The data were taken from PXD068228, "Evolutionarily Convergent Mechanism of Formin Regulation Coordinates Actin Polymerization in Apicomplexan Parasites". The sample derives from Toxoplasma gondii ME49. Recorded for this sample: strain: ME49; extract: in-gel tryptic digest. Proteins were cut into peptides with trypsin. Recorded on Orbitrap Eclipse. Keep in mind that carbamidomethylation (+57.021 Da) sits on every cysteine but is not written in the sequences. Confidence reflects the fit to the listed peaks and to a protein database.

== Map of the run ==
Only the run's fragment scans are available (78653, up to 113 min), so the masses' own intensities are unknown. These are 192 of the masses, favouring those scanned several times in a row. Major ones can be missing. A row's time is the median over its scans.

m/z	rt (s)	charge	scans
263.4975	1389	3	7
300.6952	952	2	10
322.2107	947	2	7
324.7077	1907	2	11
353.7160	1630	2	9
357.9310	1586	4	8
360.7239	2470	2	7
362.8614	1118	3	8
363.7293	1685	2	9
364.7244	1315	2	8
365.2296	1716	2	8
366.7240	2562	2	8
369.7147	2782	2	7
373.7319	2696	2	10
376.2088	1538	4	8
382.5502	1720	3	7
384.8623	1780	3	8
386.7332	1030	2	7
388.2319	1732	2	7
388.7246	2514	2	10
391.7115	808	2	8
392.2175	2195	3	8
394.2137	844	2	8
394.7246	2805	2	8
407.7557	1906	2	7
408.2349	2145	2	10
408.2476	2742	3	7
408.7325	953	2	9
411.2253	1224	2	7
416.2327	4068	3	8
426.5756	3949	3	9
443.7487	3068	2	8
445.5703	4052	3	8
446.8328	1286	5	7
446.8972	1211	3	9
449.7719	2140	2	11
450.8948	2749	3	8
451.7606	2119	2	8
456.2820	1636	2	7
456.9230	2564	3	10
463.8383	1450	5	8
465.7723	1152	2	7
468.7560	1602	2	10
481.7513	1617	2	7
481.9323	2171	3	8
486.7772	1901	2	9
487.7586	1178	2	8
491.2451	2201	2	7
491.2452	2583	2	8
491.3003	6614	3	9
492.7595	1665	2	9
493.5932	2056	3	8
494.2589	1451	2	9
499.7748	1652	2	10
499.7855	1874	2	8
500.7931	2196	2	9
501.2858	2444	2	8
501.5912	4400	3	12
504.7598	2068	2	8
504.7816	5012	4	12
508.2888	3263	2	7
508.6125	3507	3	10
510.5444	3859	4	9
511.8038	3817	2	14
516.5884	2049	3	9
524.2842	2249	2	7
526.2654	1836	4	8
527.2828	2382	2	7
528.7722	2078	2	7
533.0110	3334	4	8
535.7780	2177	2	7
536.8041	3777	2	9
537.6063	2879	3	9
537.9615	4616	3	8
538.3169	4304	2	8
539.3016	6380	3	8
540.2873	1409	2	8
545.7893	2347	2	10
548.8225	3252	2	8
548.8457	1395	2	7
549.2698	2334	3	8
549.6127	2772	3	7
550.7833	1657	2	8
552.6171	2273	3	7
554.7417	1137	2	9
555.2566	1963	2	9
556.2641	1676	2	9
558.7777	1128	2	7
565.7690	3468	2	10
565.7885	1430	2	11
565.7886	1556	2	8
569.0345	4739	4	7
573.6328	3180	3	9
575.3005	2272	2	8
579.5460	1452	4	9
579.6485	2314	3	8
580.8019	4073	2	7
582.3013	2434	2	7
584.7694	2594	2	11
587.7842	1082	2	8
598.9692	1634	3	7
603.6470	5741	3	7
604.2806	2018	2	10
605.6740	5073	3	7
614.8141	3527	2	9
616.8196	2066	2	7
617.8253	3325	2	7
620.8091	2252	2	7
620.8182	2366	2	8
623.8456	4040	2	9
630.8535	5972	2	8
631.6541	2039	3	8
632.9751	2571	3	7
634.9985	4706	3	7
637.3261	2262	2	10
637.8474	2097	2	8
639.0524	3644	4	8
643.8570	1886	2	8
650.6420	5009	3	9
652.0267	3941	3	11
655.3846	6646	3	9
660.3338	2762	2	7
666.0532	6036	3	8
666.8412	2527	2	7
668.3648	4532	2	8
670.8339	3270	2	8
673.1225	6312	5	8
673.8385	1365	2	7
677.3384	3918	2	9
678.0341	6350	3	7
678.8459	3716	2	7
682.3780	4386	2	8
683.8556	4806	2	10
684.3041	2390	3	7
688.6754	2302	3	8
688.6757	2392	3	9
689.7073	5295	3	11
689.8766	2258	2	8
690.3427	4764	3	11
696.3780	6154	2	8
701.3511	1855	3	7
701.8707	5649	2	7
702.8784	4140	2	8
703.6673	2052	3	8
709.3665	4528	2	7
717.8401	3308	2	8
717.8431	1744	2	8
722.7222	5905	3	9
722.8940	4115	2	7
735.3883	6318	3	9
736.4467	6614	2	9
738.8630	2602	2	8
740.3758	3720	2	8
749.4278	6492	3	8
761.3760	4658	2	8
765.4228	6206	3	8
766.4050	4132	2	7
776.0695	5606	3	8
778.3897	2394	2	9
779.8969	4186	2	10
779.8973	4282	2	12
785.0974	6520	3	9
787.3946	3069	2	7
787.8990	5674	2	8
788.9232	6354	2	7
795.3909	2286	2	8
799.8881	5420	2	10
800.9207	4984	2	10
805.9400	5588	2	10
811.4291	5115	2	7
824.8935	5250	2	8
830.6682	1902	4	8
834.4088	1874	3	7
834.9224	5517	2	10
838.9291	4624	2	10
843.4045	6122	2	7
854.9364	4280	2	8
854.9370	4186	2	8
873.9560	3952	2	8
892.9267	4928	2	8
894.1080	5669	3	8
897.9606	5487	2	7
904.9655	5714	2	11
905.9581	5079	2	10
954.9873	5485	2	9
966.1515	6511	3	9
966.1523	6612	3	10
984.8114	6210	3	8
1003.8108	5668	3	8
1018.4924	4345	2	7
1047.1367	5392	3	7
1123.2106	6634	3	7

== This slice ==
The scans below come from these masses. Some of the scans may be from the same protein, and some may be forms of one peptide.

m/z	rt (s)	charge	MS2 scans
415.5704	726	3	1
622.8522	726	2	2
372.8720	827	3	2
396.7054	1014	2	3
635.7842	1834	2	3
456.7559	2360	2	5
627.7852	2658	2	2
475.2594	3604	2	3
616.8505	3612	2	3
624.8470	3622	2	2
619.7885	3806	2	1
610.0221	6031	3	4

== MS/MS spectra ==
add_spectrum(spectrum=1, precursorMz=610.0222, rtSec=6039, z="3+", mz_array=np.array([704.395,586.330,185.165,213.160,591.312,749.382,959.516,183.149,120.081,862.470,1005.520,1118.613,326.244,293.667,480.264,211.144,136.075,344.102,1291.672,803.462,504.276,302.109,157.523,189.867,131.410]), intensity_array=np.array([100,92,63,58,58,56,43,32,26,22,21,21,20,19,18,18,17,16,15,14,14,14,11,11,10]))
Proposed peptide: VLLVLETTPLYLDNPK
ID confidence: fairly high
Peak annotations:
| m/z | ion |
|---|---|
| 293.667 | y5++ |
| 749.382 | y6 |
| 862.470 | y7 |
| 959.516 | y8 |
| 480.264 | y8++ |
| 213.160 | b2 |
| 326.244 | b3 |
| 185.165 | a2 |
| 183.149 | int. PL-CO |
| 211.144 | int. PL |
| 136.075 | imm. Y |

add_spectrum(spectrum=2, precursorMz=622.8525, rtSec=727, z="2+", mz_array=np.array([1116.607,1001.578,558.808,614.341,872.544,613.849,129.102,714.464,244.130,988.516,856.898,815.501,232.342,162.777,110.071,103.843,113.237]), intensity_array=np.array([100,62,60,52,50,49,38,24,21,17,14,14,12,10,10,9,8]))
Proposed peptide: KDEGTAQVIRK
ID confidence: high
Peak annotations:
| m/z | ion |
|---|---|
| 714.464 | y6 |
| 1001.578 | y9 |
| 1116.607 | y10 |
| 558.808 | y10++ |
| 244.130 | b2 |
| 129.102 | y1-H2O |
| 613.849 | parent-H2O++ |
| 614.341 | parent-NH3++ |

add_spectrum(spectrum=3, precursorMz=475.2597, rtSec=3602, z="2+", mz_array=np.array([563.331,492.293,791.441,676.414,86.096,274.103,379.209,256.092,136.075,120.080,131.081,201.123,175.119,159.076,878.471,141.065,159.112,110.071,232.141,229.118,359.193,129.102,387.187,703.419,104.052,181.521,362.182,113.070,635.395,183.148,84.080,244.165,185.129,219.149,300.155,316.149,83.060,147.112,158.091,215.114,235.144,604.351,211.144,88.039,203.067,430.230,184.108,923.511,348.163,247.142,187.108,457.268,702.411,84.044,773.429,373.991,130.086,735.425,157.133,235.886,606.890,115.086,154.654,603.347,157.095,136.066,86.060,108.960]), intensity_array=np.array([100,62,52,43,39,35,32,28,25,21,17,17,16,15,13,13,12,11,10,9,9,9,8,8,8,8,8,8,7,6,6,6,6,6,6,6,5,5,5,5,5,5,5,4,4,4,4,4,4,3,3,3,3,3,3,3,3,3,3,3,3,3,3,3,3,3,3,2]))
Proposed peptide: ASDLALFGR
ID confidence: high
Peak annotations:
| m/z | ion |
|---|---|
| 175.119 | y1 |
| 232.141 | y2 |
| 379.209 | y3 |
| 492.293 | y4 |
| 563.331 | y5 |
| 676.414 | y6 |
| 791.441 | y7 |
| 878.471 | y8 |
| 159.076 | b2 |
| 274.103 | b3 |
| 387.187 | b4 |
| 158.091 | y1-NH3 |
| 215.114 | y2-NH3 |
| 362.182 | y3-NH3 |
| 773.429 | y7-H2O |
| 141.065 | b2-H2O |
| 256.092 | b3-H2O |
| 131.081 | a2 |
| 359.193 | a4 |
| 157.133 | int. LA-CO |
| 185.129 | int. LA |
| 201.123 | int. DL-CO |
| 203.067 | int. SD |
| 229.118 | int. DL |
| 300.155 | int. DLA |
| 316.149 | int. SDL |
| 86.096 | imm. L/I |
| 88.039 | imm. D |
| 120.080 | imm. F |

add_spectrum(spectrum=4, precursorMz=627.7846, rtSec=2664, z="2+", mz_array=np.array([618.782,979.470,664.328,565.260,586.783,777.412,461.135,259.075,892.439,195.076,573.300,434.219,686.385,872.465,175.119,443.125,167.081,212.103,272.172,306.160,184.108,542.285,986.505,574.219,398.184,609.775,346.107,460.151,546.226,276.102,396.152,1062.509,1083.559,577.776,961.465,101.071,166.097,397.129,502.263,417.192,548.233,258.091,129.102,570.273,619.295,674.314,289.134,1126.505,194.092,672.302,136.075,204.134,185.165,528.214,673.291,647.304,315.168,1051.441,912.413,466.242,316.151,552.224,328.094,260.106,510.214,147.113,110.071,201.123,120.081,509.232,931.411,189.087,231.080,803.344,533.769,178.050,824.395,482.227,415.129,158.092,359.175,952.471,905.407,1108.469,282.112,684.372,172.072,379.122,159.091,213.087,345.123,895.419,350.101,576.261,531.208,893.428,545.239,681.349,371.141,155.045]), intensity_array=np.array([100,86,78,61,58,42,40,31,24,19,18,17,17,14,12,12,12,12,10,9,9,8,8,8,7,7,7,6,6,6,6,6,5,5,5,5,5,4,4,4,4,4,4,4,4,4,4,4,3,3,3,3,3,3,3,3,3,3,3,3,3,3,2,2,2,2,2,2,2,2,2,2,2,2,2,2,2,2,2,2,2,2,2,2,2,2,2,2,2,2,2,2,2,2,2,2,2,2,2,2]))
Proposed peptide: QM(+15.99)SDIVMQMR
ID confidence: high
Peak annotations:
| m/z | ion |
|---|---|
| 175.119 | y1 |
| 306.160 | y2 |
| 434.219 | y3 |
| 565.260 | y4 |
| 664.328 | y5 |
| 777.412 | y6 |
| 892.439 | y7 |
| 979.470 | y8 |
| 1126.505 | y9 |
| 276.102 | b2 |
| 158.092 | y1-NH3 |
| 289.134 | y2-NH3 |
| 417.192 | y3-NH3 |
| 548.233 | y4-NH3 |
| 647.304 | y5-NH3 |
| 961.465 | y8-H2O |
| 1062.509 | y9-CH4SO |
| 212.103 | b2-CH4SO |
| 258.091 | b2-H2O |
| 259.075 | b2-NH3 |
| 345.123 | b3-H2O |
| 346.107 | b3-NH3 |
| 460.151 | b4-H2O |
| 461.135 | b4-NH3 |
| 574.219 | b5-NH3 |
| 672.302 | b6-H2O |
| 673.291 | b6-NH3 |
| 803.344 | b7-H2O |
| 931.411 | b8-H2O |
| 101.071 | a1 |
| 618.782 | parent-H2O++ |
| 260.106 | int. MQ |
| 316.151 | int. SDI |
| 350.101 | int. M(+15.99)SD |
| 359.175 | int. VMQ |

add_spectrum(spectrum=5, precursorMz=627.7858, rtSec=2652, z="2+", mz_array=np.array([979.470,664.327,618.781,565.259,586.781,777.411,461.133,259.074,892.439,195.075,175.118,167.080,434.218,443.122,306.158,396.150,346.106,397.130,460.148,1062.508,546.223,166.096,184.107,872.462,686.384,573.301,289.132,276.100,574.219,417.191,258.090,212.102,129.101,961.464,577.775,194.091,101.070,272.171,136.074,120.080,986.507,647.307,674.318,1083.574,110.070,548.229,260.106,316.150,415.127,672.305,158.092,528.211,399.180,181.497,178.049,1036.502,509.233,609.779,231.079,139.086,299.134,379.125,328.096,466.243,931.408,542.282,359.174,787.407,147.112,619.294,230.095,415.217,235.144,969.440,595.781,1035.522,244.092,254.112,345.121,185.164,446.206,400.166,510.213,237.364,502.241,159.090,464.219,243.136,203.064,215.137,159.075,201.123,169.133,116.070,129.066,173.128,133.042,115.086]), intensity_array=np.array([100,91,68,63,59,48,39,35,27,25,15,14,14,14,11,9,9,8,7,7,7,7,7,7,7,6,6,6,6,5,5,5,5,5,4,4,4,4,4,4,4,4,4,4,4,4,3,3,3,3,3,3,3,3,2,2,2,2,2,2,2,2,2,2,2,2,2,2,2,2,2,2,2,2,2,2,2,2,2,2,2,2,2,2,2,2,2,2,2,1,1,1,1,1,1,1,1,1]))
Same precursor as scan 4 and at about the same time. Recurring here: that scan's y1, y2, y3, y4, y5, y6, y7 and y8.
Proposed peptide: QM(+15.99)SDIVMQMR
ID confidence: high
Peak annotations:
| m/z | ion |
|---|---|
| 175.118 | y1 |
| 306.158 | y2 |
| 434.218 | y3 |
| 565.259 | y4 |
| 664.327 | y5 |
| 777.411 | y6 |
| 892.439 | y7 |
| 979.470 | y8 |
| 276.100 | b2 |
| 158.092 | y1-NH3 |
| 289.132 | y2-NH3 |
| 417.191 | y3-NH3 |
| 548.229 | y4-NH3 |
| 961.464 | y8-H2O |
| 1062.508 | y9-CH4SO |
| 212.102 | b2-CH4SO |
| 258.090 | b2-H2O |
| 259.074 | b2-NH3 |
| 299.134 | b3-CH4SO |
| 345.121 | b3-H2O |
| 346.106 | b3-NH3 |
| 460.148 | b4-H2O |
| 461.133 | b4-NH3 |
| 574.219 | b5-NH3 |
| 672.305 | b6-H2O |
| 931.408 | b8-H2O |
| 101.070 | a1 |
| 618.781 | parent-H2O++ |
| 203.064 | int. SD |
| 260.106 | int. MQ |
| 316.150 | int. SDI |
| 359.174 | int. VMQ |
| 415.217 | int. SDIV |

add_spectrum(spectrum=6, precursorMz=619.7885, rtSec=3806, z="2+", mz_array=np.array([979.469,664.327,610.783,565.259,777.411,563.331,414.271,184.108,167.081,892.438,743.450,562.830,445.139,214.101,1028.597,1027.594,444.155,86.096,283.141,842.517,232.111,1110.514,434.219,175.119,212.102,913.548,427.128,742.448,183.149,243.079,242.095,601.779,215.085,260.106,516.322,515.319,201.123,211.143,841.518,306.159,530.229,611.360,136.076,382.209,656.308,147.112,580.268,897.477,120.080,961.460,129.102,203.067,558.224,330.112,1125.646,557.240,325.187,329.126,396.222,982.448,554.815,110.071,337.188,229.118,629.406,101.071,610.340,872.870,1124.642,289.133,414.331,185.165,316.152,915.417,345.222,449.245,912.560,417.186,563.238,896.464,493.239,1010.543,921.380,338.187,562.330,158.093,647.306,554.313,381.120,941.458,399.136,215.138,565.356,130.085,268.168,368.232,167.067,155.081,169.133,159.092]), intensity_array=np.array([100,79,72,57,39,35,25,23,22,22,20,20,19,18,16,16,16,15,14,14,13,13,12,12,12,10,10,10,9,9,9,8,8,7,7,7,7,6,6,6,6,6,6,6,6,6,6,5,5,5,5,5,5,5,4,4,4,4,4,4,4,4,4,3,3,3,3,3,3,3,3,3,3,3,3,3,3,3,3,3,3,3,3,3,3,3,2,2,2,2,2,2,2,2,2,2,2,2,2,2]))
Compared with scan 4, this peptide measures about 15.99 Da lighter. The peaks in common include scan 4's y1, y2, y3, y4, y5, y6, y7 and y8. Shifted by that mass: scan 4's b2 to 260.106, y9 to 1110.514.
Proposed peptide: QMSDIVMQMR
ID confidence: high
Peak annotations:
| m/z | ion |
|---|---|
| 175.119 | y1 |
| 306.159 | y2 |
| 434.219 | y3 |
| 565.259 | y4 |
| 664.327 | y5 |
| 777.411 | y6 |
| 892.438 | y7 |
| 979.469 | y8 |
| 1110.514 | y9 |
| 260.106 | b2 |
| 158.093 | y1-NH3 |
| 289.133 | y2-NH3 |
| 647.306 | y5-NH3 |
| 961.460 | y8-H2O |
| 242.095 | b2-H2O |
| 243.079 | b2-NH3 |
| 329.126 | b3-H2O |
| 330.112 | b3-NH3 |
| 444.155 | b4-H2O |
| 445.139 | b4-NH3 |
| 557.240 | b5-H2O |
| 558.224 | b5-NH3 |
| 656.308 | b6-H2O |
| 101.071 | a1 |
| 232.111 | a2 |
| 610.783 | parent-H2O++ |
| 201.123 | int. DI-CO |
| 203.067 | int. SD |
| 229.118 | int. DI |
| 316.152 | int. SDI |
| 86.096 | imm. L/I |

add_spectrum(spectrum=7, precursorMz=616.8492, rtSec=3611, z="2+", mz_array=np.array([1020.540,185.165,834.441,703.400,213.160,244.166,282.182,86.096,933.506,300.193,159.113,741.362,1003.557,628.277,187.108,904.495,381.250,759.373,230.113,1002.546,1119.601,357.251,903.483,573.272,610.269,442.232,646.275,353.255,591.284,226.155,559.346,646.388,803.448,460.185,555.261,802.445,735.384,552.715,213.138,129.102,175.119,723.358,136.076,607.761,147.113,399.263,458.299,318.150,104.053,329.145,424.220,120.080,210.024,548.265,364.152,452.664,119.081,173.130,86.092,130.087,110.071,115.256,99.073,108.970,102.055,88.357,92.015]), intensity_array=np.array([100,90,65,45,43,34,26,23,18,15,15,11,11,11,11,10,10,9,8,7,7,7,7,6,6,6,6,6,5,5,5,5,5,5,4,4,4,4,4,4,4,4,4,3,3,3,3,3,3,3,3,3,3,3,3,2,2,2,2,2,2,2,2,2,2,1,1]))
Proposed peptide: LVSVMGSTTLPK
ID confidence: high
Peak annotations:
| m/z | ion |
|---|---|
| 147.113 | y1 |
| 244.166 | y2 |
| 357.251 | y3 |
| 458.299 | y4 |
| 559.346 | y5 |
| 646.388 | y6 |
| 703.400 | y7 |
| 834.441 | y8 |
| 933.506 | y9 |
| 1020.540 | y10 |
| 1119.601 | y11 |
| 213.160 | b2 |
| 300.193 | b3 |
| 399.263 | b4 |
| 129.102 | y1-H2O |
| 130.087 | y1-NH3 |
| 226.155 | y2-H2O |
| 1002.546 | y10-H2O |
| 282.182 | b3-H2O |
| 381.250 | b4-H2O |
| 185.165 | a2 |
| 159.113 | int. VS-CO |
| 187.108 | int. VS |
| 318.150 | int. SVM |
| 86.096 | imm. L/I |
| 104.053 | imm. M |

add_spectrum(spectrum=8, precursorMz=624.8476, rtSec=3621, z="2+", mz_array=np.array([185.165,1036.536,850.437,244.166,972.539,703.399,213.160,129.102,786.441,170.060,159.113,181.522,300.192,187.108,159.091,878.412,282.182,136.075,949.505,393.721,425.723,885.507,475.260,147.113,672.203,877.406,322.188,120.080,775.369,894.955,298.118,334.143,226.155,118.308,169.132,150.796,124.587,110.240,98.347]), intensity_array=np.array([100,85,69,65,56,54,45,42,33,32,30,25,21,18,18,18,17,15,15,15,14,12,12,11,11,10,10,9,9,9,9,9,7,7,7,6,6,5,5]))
Relative to scan 7, the neutral mass is about 16.00 Da heavier. The peaks in common include that scan's b2, b3, y1, y2 and y7. Shifted by that mass: that scan's y8 to 850.437, y9 to 949.505, y10 to 1036.536.
Proposed peptide: LVSVM(+15.99)GSTTLPK
ID confidence: high
Peak annotations:
| m/z | ion |
|---|---|
| 147.113 | y1 |
| 244.166 | y2 |
| 703.399 | y7 |
| 850.437 | y8 |
| 425.723 | y8++ |
| 949.505 | y9 |
| 475.260 | y9++ |
| 1036.536 | y10 |
| 213.160 | b2 |
| 300.192 | b3 |
| 129.102 | y1-H2O |
| 226.155 | y2-H2O |
| 786.441 | y8-CH4SO |
| 393.721 | y8-CH4SO++ |
| 885.507 | y9-CH4SO |
| 972.539 | y10-CH4SO |
| 282.182 | b3-H2O |
| 185.165 | a2 |
| 159.113 | int. VS-CO |
| 187.108 | int. VS |
| 334.143 | int. SVM(+15.99) |

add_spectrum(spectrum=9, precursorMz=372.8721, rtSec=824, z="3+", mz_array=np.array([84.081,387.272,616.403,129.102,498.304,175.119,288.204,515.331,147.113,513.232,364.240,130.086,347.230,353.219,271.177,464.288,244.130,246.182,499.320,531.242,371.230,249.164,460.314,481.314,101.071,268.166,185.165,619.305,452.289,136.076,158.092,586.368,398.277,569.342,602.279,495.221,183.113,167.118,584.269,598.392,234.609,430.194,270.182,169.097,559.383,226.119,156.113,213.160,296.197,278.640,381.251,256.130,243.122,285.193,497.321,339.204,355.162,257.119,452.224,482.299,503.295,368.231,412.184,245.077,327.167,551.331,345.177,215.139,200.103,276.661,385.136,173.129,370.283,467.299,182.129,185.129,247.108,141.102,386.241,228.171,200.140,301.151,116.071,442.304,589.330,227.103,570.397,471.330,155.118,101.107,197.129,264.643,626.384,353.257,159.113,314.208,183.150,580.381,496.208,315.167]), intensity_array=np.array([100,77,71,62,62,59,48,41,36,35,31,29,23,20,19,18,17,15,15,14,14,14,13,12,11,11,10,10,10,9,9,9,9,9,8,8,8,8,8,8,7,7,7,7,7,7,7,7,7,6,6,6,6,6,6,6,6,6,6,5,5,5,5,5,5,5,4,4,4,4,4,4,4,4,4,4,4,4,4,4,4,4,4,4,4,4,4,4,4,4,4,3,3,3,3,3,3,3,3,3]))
Proposed peptide: KDEGTAQVIR
ID confidence: high
Peak annotations:
| m/z | ion |
|---|---|
| 175.119 | y1 |
| 288.204 | y2 |
| 387.272 | y3 |
| 515.331 | y4 |
| 586.368 | y5 |
| 244.130 | b2 |
| 430.194 | b4 |
| 531.242 | b5 |
| 602.279 | b6 |
| 158.092 | y1-NH3 |
| 271.177 | y2-NH3 |
| 497.321 | y4-H2O |
| 498.304 | y4-NH3 |
| 569.342 | y5-NH3 |
| 226.119 | b2-H2O |
| 227.103 | b2-NH3 |
| 355.162 | b3-H2O |
| 412.184 | b4-H2O |
| 513.232 | b5-H2O |
| 257.119 | b5-H2O++ |
| 584.269 | b6-H2O |
| 101.107 | a1 |
| 345.177 | a3 |
| 301.151 | int. TAQ |
| 84.081 | imm. K-NH3 |
| 101.071 | imm. Q |

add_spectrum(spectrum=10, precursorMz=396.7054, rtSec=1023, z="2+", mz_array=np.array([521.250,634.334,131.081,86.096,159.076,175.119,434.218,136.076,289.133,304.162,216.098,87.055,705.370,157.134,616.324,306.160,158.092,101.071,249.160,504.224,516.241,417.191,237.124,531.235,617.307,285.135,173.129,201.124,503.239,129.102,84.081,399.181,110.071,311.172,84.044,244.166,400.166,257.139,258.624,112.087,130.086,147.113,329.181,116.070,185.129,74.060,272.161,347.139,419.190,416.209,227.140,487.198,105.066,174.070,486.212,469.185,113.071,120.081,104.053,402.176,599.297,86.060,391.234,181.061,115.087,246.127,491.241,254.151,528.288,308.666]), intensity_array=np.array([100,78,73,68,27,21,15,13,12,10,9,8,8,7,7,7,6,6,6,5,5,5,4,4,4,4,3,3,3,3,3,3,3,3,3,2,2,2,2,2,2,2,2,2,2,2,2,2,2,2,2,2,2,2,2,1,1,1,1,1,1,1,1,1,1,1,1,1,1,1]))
Proposed peptide: SALSQMR
ID confidence: high
Peak annotations:
| m/z | ion |
|---|---|
| 175.119 | y1 |
| 306.160 | y2 |
| 434.218 | y3 |
| 521.250 | y4 |
| 634.334 | y5 |
| 705.370 | y6 |
| 159.076 | b2 |
| 272.161 | b3 |
| 158.092 | y1-NH3 |
| 289.133 | y2-NH3 |
| 416.209 | y3-H2O |
| 417.191 | y3-NH3 |
| 503.239 | y4-H2O |
| 504.224 | y4-NH3 |
| 616.324 | y5-H2O |
| 617.307 | y5-NH3 |
| 308.666 | y5-H2O++ |
| 254.151 | b3-H2O |
| 131.081 | a2 |
| 244.166 | a3 |
| 157.134 | int. AL-CO |
| 173.129 | int. LS-CO |
| 185.129 | int. AL |
| 201.124 | int. LS |
| 216.098 | int. SQ |
| 311.172 | int. LSQ-H2O |
| 329.181 | int. LSQ |
| 347.139 | int. SQM |
| 84.044 | imm. Q-NH3 |
| 86.096 | imm. L/I |
| 101.071 | imm. Q |
| 104.053 | imm. M |
| 112.087 | imm. R-NH3 |

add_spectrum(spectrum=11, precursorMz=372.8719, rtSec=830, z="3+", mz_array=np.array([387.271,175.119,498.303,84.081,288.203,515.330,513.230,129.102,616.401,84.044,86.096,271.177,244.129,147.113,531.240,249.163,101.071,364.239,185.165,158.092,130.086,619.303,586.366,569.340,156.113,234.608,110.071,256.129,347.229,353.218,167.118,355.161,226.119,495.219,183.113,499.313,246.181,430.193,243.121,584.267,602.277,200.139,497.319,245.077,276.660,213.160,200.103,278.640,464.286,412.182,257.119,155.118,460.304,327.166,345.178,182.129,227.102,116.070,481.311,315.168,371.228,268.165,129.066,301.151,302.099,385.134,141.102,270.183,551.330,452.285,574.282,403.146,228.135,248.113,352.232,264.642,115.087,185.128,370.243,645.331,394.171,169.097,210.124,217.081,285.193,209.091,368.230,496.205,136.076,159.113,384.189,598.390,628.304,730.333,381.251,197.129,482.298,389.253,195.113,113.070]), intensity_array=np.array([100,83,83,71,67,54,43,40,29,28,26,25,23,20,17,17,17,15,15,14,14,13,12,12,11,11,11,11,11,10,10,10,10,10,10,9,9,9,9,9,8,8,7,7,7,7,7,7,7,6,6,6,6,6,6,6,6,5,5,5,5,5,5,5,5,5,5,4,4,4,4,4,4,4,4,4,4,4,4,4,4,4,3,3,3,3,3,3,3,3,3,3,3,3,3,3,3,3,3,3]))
Same precursor as scan 9 and at about the same time. The peaks in common include that scan's b4, b5, b6, y1, y2, y3, y4 and y5.
Proposed peptide: KDEGTAQVIR
ID confidence: high
Peak annotations:
| m/z | ion |
|---|---|
| 175.119 | y1 |
| 288.203 | y2 |
| 387.271 | y3 |
| 515.330 | y4 |
| 586.366 | y5 |
| 244.129 | b2 |
| 430.193 | b4 |
| 531.240 | b5 |
| 602.277 | b6 |
| 730.333 | b7 |
| 158.092 | y1-NH3 |
| 271.177 | y2-NH3 |
| 370.243 | y3-NH3 |
| 497.319 | y4-H2O |
| 498.303 | y4-NH3 |
| 569.340 | y5-NH3 |
| 226.119 | b2-H2O |
| 227.102 | b2-NH3 |
| 355.161 | b3-H2O |
| 412.182 | b4-H2O |
| 513.230 | b5-H2O |
| 257.119 | b5-H2O++ |
| 584.267 | b6-H2O |
| 345.178 | a3 |
| 574.282 | a6 |
| 185.165 | int. VI-CO |
| 200.103 | int. AQ |
| 200.139 | int. QV-CO |
| 213.160 | int. VI |
| 217.081 | int. DE-CO |
| 228.135 | int. QV |
| 245.077 | int. DE |
| 301.151 | int. TAQ |
| 302.099 | int. DEG |
| 403.146 | int. DEGT |
| 84.044 | imm. E-H2O |
| 84.081 | imm. K-NH3 |
| 86.096 | imm. L/I |
| 101.071 | imm. Q |

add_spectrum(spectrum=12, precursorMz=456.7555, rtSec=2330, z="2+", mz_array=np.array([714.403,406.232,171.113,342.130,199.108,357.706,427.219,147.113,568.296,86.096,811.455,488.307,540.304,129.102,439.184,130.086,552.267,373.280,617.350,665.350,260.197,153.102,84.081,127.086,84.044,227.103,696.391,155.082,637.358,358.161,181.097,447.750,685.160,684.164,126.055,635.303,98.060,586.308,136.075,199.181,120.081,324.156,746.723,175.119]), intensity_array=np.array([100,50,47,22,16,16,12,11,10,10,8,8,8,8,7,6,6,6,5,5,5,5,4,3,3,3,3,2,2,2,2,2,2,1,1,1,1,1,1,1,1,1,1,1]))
Proposed peptide: TPPEDILK
ID confidence: high
Peak annotations:
| m/z | ion |
|---|---|
| 147.113 | y1 |
| 260.197 | y2 |
| 373.280 | y3 |
| 488.307 | y4 |
| 617.350 | y5 |
| 714.403 | y6 |
| 357.706 | y6++ |
| 811.455 | y7 |
| 406.232 | y7++ |
| 199.108 | b2 |
| 129.102 | y1-H2O |
| 130.086 | y1-NH3 |
| 696.391 | y6-H2O |
| 181.097 | b2-H2O |
| 635.303 | b6-H2O |
| 171.113 | a2 |
| 447.750 | parent-H2O++ |
| 227.103 | int. PE |
| 324.156 | int. PPE |
| 342.130 | int. PED |
| 358.161 | int. EDI |
| 439.184 | int. PPED |
| 552.267 | int. PPEDI |
| 568.296 | int. PEDIL |
| 665.350 | int. PPEDIL |
| 84.044 | imm. E-H2O |
| 84.081 | imm. K-NH3 |
| 86.096 | imm. L/I |

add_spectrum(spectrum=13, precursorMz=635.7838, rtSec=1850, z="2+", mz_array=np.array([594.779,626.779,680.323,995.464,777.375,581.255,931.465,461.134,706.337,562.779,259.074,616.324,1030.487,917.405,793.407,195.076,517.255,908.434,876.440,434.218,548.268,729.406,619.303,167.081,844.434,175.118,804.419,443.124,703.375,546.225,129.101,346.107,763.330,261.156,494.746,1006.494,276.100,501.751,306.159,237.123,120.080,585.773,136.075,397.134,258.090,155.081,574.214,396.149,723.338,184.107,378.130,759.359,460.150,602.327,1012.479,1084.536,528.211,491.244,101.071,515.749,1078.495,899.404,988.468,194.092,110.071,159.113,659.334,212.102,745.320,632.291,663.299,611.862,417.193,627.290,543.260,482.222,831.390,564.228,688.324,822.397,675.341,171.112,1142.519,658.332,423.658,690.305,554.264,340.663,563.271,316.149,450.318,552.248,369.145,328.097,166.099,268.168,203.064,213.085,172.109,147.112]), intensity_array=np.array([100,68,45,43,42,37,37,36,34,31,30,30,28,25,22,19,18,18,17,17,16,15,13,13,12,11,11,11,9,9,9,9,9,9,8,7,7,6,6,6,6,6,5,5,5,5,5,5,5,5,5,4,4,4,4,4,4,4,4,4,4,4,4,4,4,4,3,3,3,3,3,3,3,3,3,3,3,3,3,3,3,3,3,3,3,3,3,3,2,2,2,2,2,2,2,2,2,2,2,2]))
Against scan 5, the neutral mass is about 16.00 Da heavier. The peaks in common include that scan's b2, y1, y2 and y3. Moved by the same mass: scan 5's y4 to 581.255, y5 to 680.323, y6 to 793.407, y7 to 908.434, y8 to 995.464.
Proposed peptide: QM(+15.99)SDIVM(+15.99)QMR
ID confidence: high
Peak annotations:
| m/z | ion |
|---|---|
| 175.118 | y1 |
| 306.159 | y2 |
| 434.218 | y3 |
| 581.255 | y4 |
| 680.323 | y5 |
| 340.663 | y5++ |
| 793.407 | y6 |
| 908.434 | y7 |
| 995.464 | y8 |
| 276.100 | b2 |
| 690.305 | b6 |
| 417.193 | y3-NH3 |
| 517.255 | y4-CH4SO |
| 564.228 | y4-NH3 |
| 616.324 | y5-CH4SO |
| 663.299 | y5-NH3 |
| 729.406 | y6-CH4SO |
| 844.434 | y7-CH4SO |
| 931.465 | y8-CH4SO |
| 1078.495 | y9-CH4SO |
| 212.102 | b2-CH4SO |
| 258.090 | b2-H2O |
| 259.074 | b2-NH3 |
| 346.107 | b3-NH3 |
| 460.150 | b4-H2O |
| 461.134 | b4-NH3 |
| 574.214 | b5-NH3 |
| 101.071 | a1 |
| 626.779 | parent-H2O++ |
| 316.149 | int. SDI |
Likely also present: MKEATSDPGLVASAGTEGGK [z=3] - y1 147.112, y3 261.156, y5 491.244, y6 548.268, y7 619.303, y8 706.337, b7 763.330, y9 777.375, y10 876.440, b9 917.405, b10 1030.487

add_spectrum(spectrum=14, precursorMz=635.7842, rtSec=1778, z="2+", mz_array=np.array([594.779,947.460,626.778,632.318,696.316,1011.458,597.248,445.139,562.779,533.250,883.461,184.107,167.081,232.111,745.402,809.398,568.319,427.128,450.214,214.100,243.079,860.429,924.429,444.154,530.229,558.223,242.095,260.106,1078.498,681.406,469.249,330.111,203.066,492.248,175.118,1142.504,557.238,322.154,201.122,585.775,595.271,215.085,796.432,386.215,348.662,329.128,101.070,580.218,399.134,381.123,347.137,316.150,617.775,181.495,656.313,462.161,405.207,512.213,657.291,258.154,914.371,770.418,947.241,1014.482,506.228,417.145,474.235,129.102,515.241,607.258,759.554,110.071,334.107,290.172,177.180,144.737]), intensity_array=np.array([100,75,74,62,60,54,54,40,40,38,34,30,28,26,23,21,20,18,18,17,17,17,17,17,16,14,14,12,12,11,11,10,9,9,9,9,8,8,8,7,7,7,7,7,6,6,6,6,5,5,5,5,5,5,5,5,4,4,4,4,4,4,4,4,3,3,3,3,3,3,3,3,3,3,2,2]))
Relative to scan 5, the neutral mass is about 16.00 Da heavier. The peaks in common include that scan's y1. Shifted by that mass: that scan's y2 to 322.154, y3 to 450.214.
Proposed peptide: QMSDIVM(+15.99)QM(+15.99)R
ID confidence: high
Peak annotations:
| m/z | ion |
|---|---|
| 175.118 | y1 |
| 322.154 | y2 |
| 450.214 | y3 |
| 597.248 | y4 |
| 696.316 | y5 |
| 348.662 | y5++ |
| 809.398 | y6 |
| 405.207 | y6++ |
| 924.429 | y7 |
| 1011.458 | y8 |
| 506.228 | y8++ |
| 1142.504 | y9 |
| 260.106 | b2 |
| 347.137 | b3 |
| 462.161 | b4 |
| 258.154 | y2-CH4SO |
| 386.215 | y3-CH4SO |
| 533.250 | y4-CH4SO |
| 580.218 | y4-NH3 |
| 632.318 | y5-CH4SO |
| 745.402 | y6-CH4SO |
| 860.429 | y7-CH4SO |
| 947.460 | y8-CH4SO |
| 474.235 | y8-CH4SO++ |
| 1078.498 | y9-CH4SO |
| 242.095 | b2-H2O |
| 243.079 | b2-NH3 |
| 329.128 | b3-H2O |
| 330.111 | b3-NH3 |
| 444.154 | b4-H2O |
| 445.139 | b4-NH3 |
| 557.238 | b5-H2O |
| 558.223 | b5-NH3 |
| 656.313 | b6-H2O |
| 657.291 | b6-NH3 |
| 101.070 | a1 |
| 232.111 | a2 |
| 626.778 | parent-H2O++ |
| 203.066 | int. SD |
| 316.150 | int. SDI |
| 334.107 | int. MSD |

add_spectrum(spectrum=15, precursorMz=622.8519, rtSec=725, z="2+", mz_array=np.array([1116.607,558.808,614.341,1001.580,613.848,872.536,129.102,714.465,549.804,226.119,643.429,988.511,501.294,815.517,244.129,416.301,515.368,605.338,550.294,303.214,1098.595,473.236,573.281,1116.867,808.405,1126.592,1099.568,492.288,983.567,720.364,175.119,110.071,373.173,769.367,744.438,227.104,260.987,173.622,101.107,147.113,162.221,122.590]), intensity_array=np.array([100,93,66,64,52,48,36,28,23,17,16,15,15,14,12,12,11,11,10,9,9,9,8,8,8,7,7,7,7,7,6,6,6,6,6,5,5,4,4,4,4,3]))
The same precursor as scan 2 and at about the same time. The peaks in common include scan 2's b2, y6, y9, y10 and y10++.
Proposed peptide: KDEGTAQVIRK
ID confidence: high
Peak annotations:
| m/z | ion |
|---|---|
| 147.113 | y1 |
| 303.214 | y2 |
| 416.301 | y3 |
| 515.368 | y4 |
| 643.429 | y5 |
| 714.465 | y6 |
| 815.517 | y7 |
| 872.536 | y8 |
| 1001.580 | y9 |
| 501.294 | y9++ |
| 1116.607 | y10 |
| 558.808 | y10++ |
| 244.129 | b2 |
| 373.173 | b3 |
| 1098.595 | b10 |
| 549.804 | b10++ |
| 129.102 | y1-H2O |
| 983.567 | y9-H2O |
| 492.288 | y9-H2O++ |
| 550.294 | y10-NH3++ |
| 226.119 | b2-H2O |
| 227.104 | b2-NH3 |
| 101.107 | a1 |
| 613.848 | parent-H2O++ |
| 614.341 | parent-NH3++ |

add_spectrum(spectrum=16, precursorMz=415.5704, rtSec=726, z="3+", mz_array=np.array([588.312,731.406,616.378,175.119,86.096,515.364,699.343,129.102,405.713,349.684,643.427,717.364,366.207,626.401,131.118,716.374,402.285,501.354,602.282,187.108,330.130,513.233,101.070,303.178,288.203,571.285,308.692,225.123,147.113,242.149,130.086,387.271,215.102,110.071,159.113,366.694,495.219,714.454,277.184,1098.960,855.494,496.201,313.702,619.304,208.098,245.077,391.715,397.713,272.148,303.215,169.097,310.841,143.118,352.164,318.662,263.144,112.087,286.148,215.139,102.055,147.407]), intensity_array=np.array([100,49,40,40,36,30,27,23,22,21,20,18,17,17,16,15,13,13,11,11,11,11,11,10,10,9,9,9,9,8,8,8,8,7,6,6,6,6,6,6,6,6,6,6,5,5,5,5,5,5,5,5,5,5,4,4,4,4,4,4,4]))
The same neutral mass as scan 15, in a different charge state and at about the same time. The peaks in common include that scan's y1, y2, y4, y5 and y6.
Proposed peptide: KDEGTAQVIRK
ID confidence: high
Peak annotations:
| m/z | ion |
|---|---|
| 147.113 | y1 |
| 303.215 | y2 |
| 515.364 | y4 |
| 643.427 | y5 |
| 714.454 | y6 |
| 602.282 | b6 |
| 129.102 | y1-H2O |
| 130.086 | y1-NH3 |
| 626.401 | y5-NH3 |
| 313.702 | y5-NH3++ |
| 855.494 | y8-NH3 |
| 513.233 | b5-H2O |
| 86.096 | imm. L/I |
| 101.070 | imm. Q |
| 102.055 | imm. E |
| 112.087 | imm. R-NH3 |

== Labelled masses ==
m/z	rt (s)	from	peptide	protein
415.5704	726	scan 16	KDEGTAQVIRK	RON3
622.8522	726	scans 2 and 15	KDEGTAQVIRK	RON3
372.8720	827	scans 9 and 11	KDEGTAQVIR	RON3
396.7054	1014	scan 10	SALSQMR	RON3
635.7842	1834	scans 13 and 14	QMSDIVM(+15.99)QM(+15.99)R	RON3
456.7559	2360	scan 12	TPPEDILK	RON3
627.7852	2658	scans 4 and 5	QM(+15.99)SDIVMQMR	RON3
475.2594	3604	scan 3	ASDLALFGR	RON3
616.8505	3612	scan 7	LVSVMGSTTLPK	RON3
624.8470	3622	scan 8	LVSVM(+15.99)GSTTLPK	RON3
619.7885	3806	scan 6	QMSDIVMQMR	RON3
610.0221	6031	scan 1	VLLVLETTPLYLDNPK	RON3

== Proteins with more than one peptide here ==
- Scans 1, 2, 3, 4, 5, 6, 7, 8, 9, 10, 11, 12, 13, 14, 15 and 16: 8 peptides of Rhoptry neck protein RON3 (RON3, S8EX30). These scans cover residues 1165-1175, 1193-1199, 1202-1213 and 1243-1285 of its 1958 residues.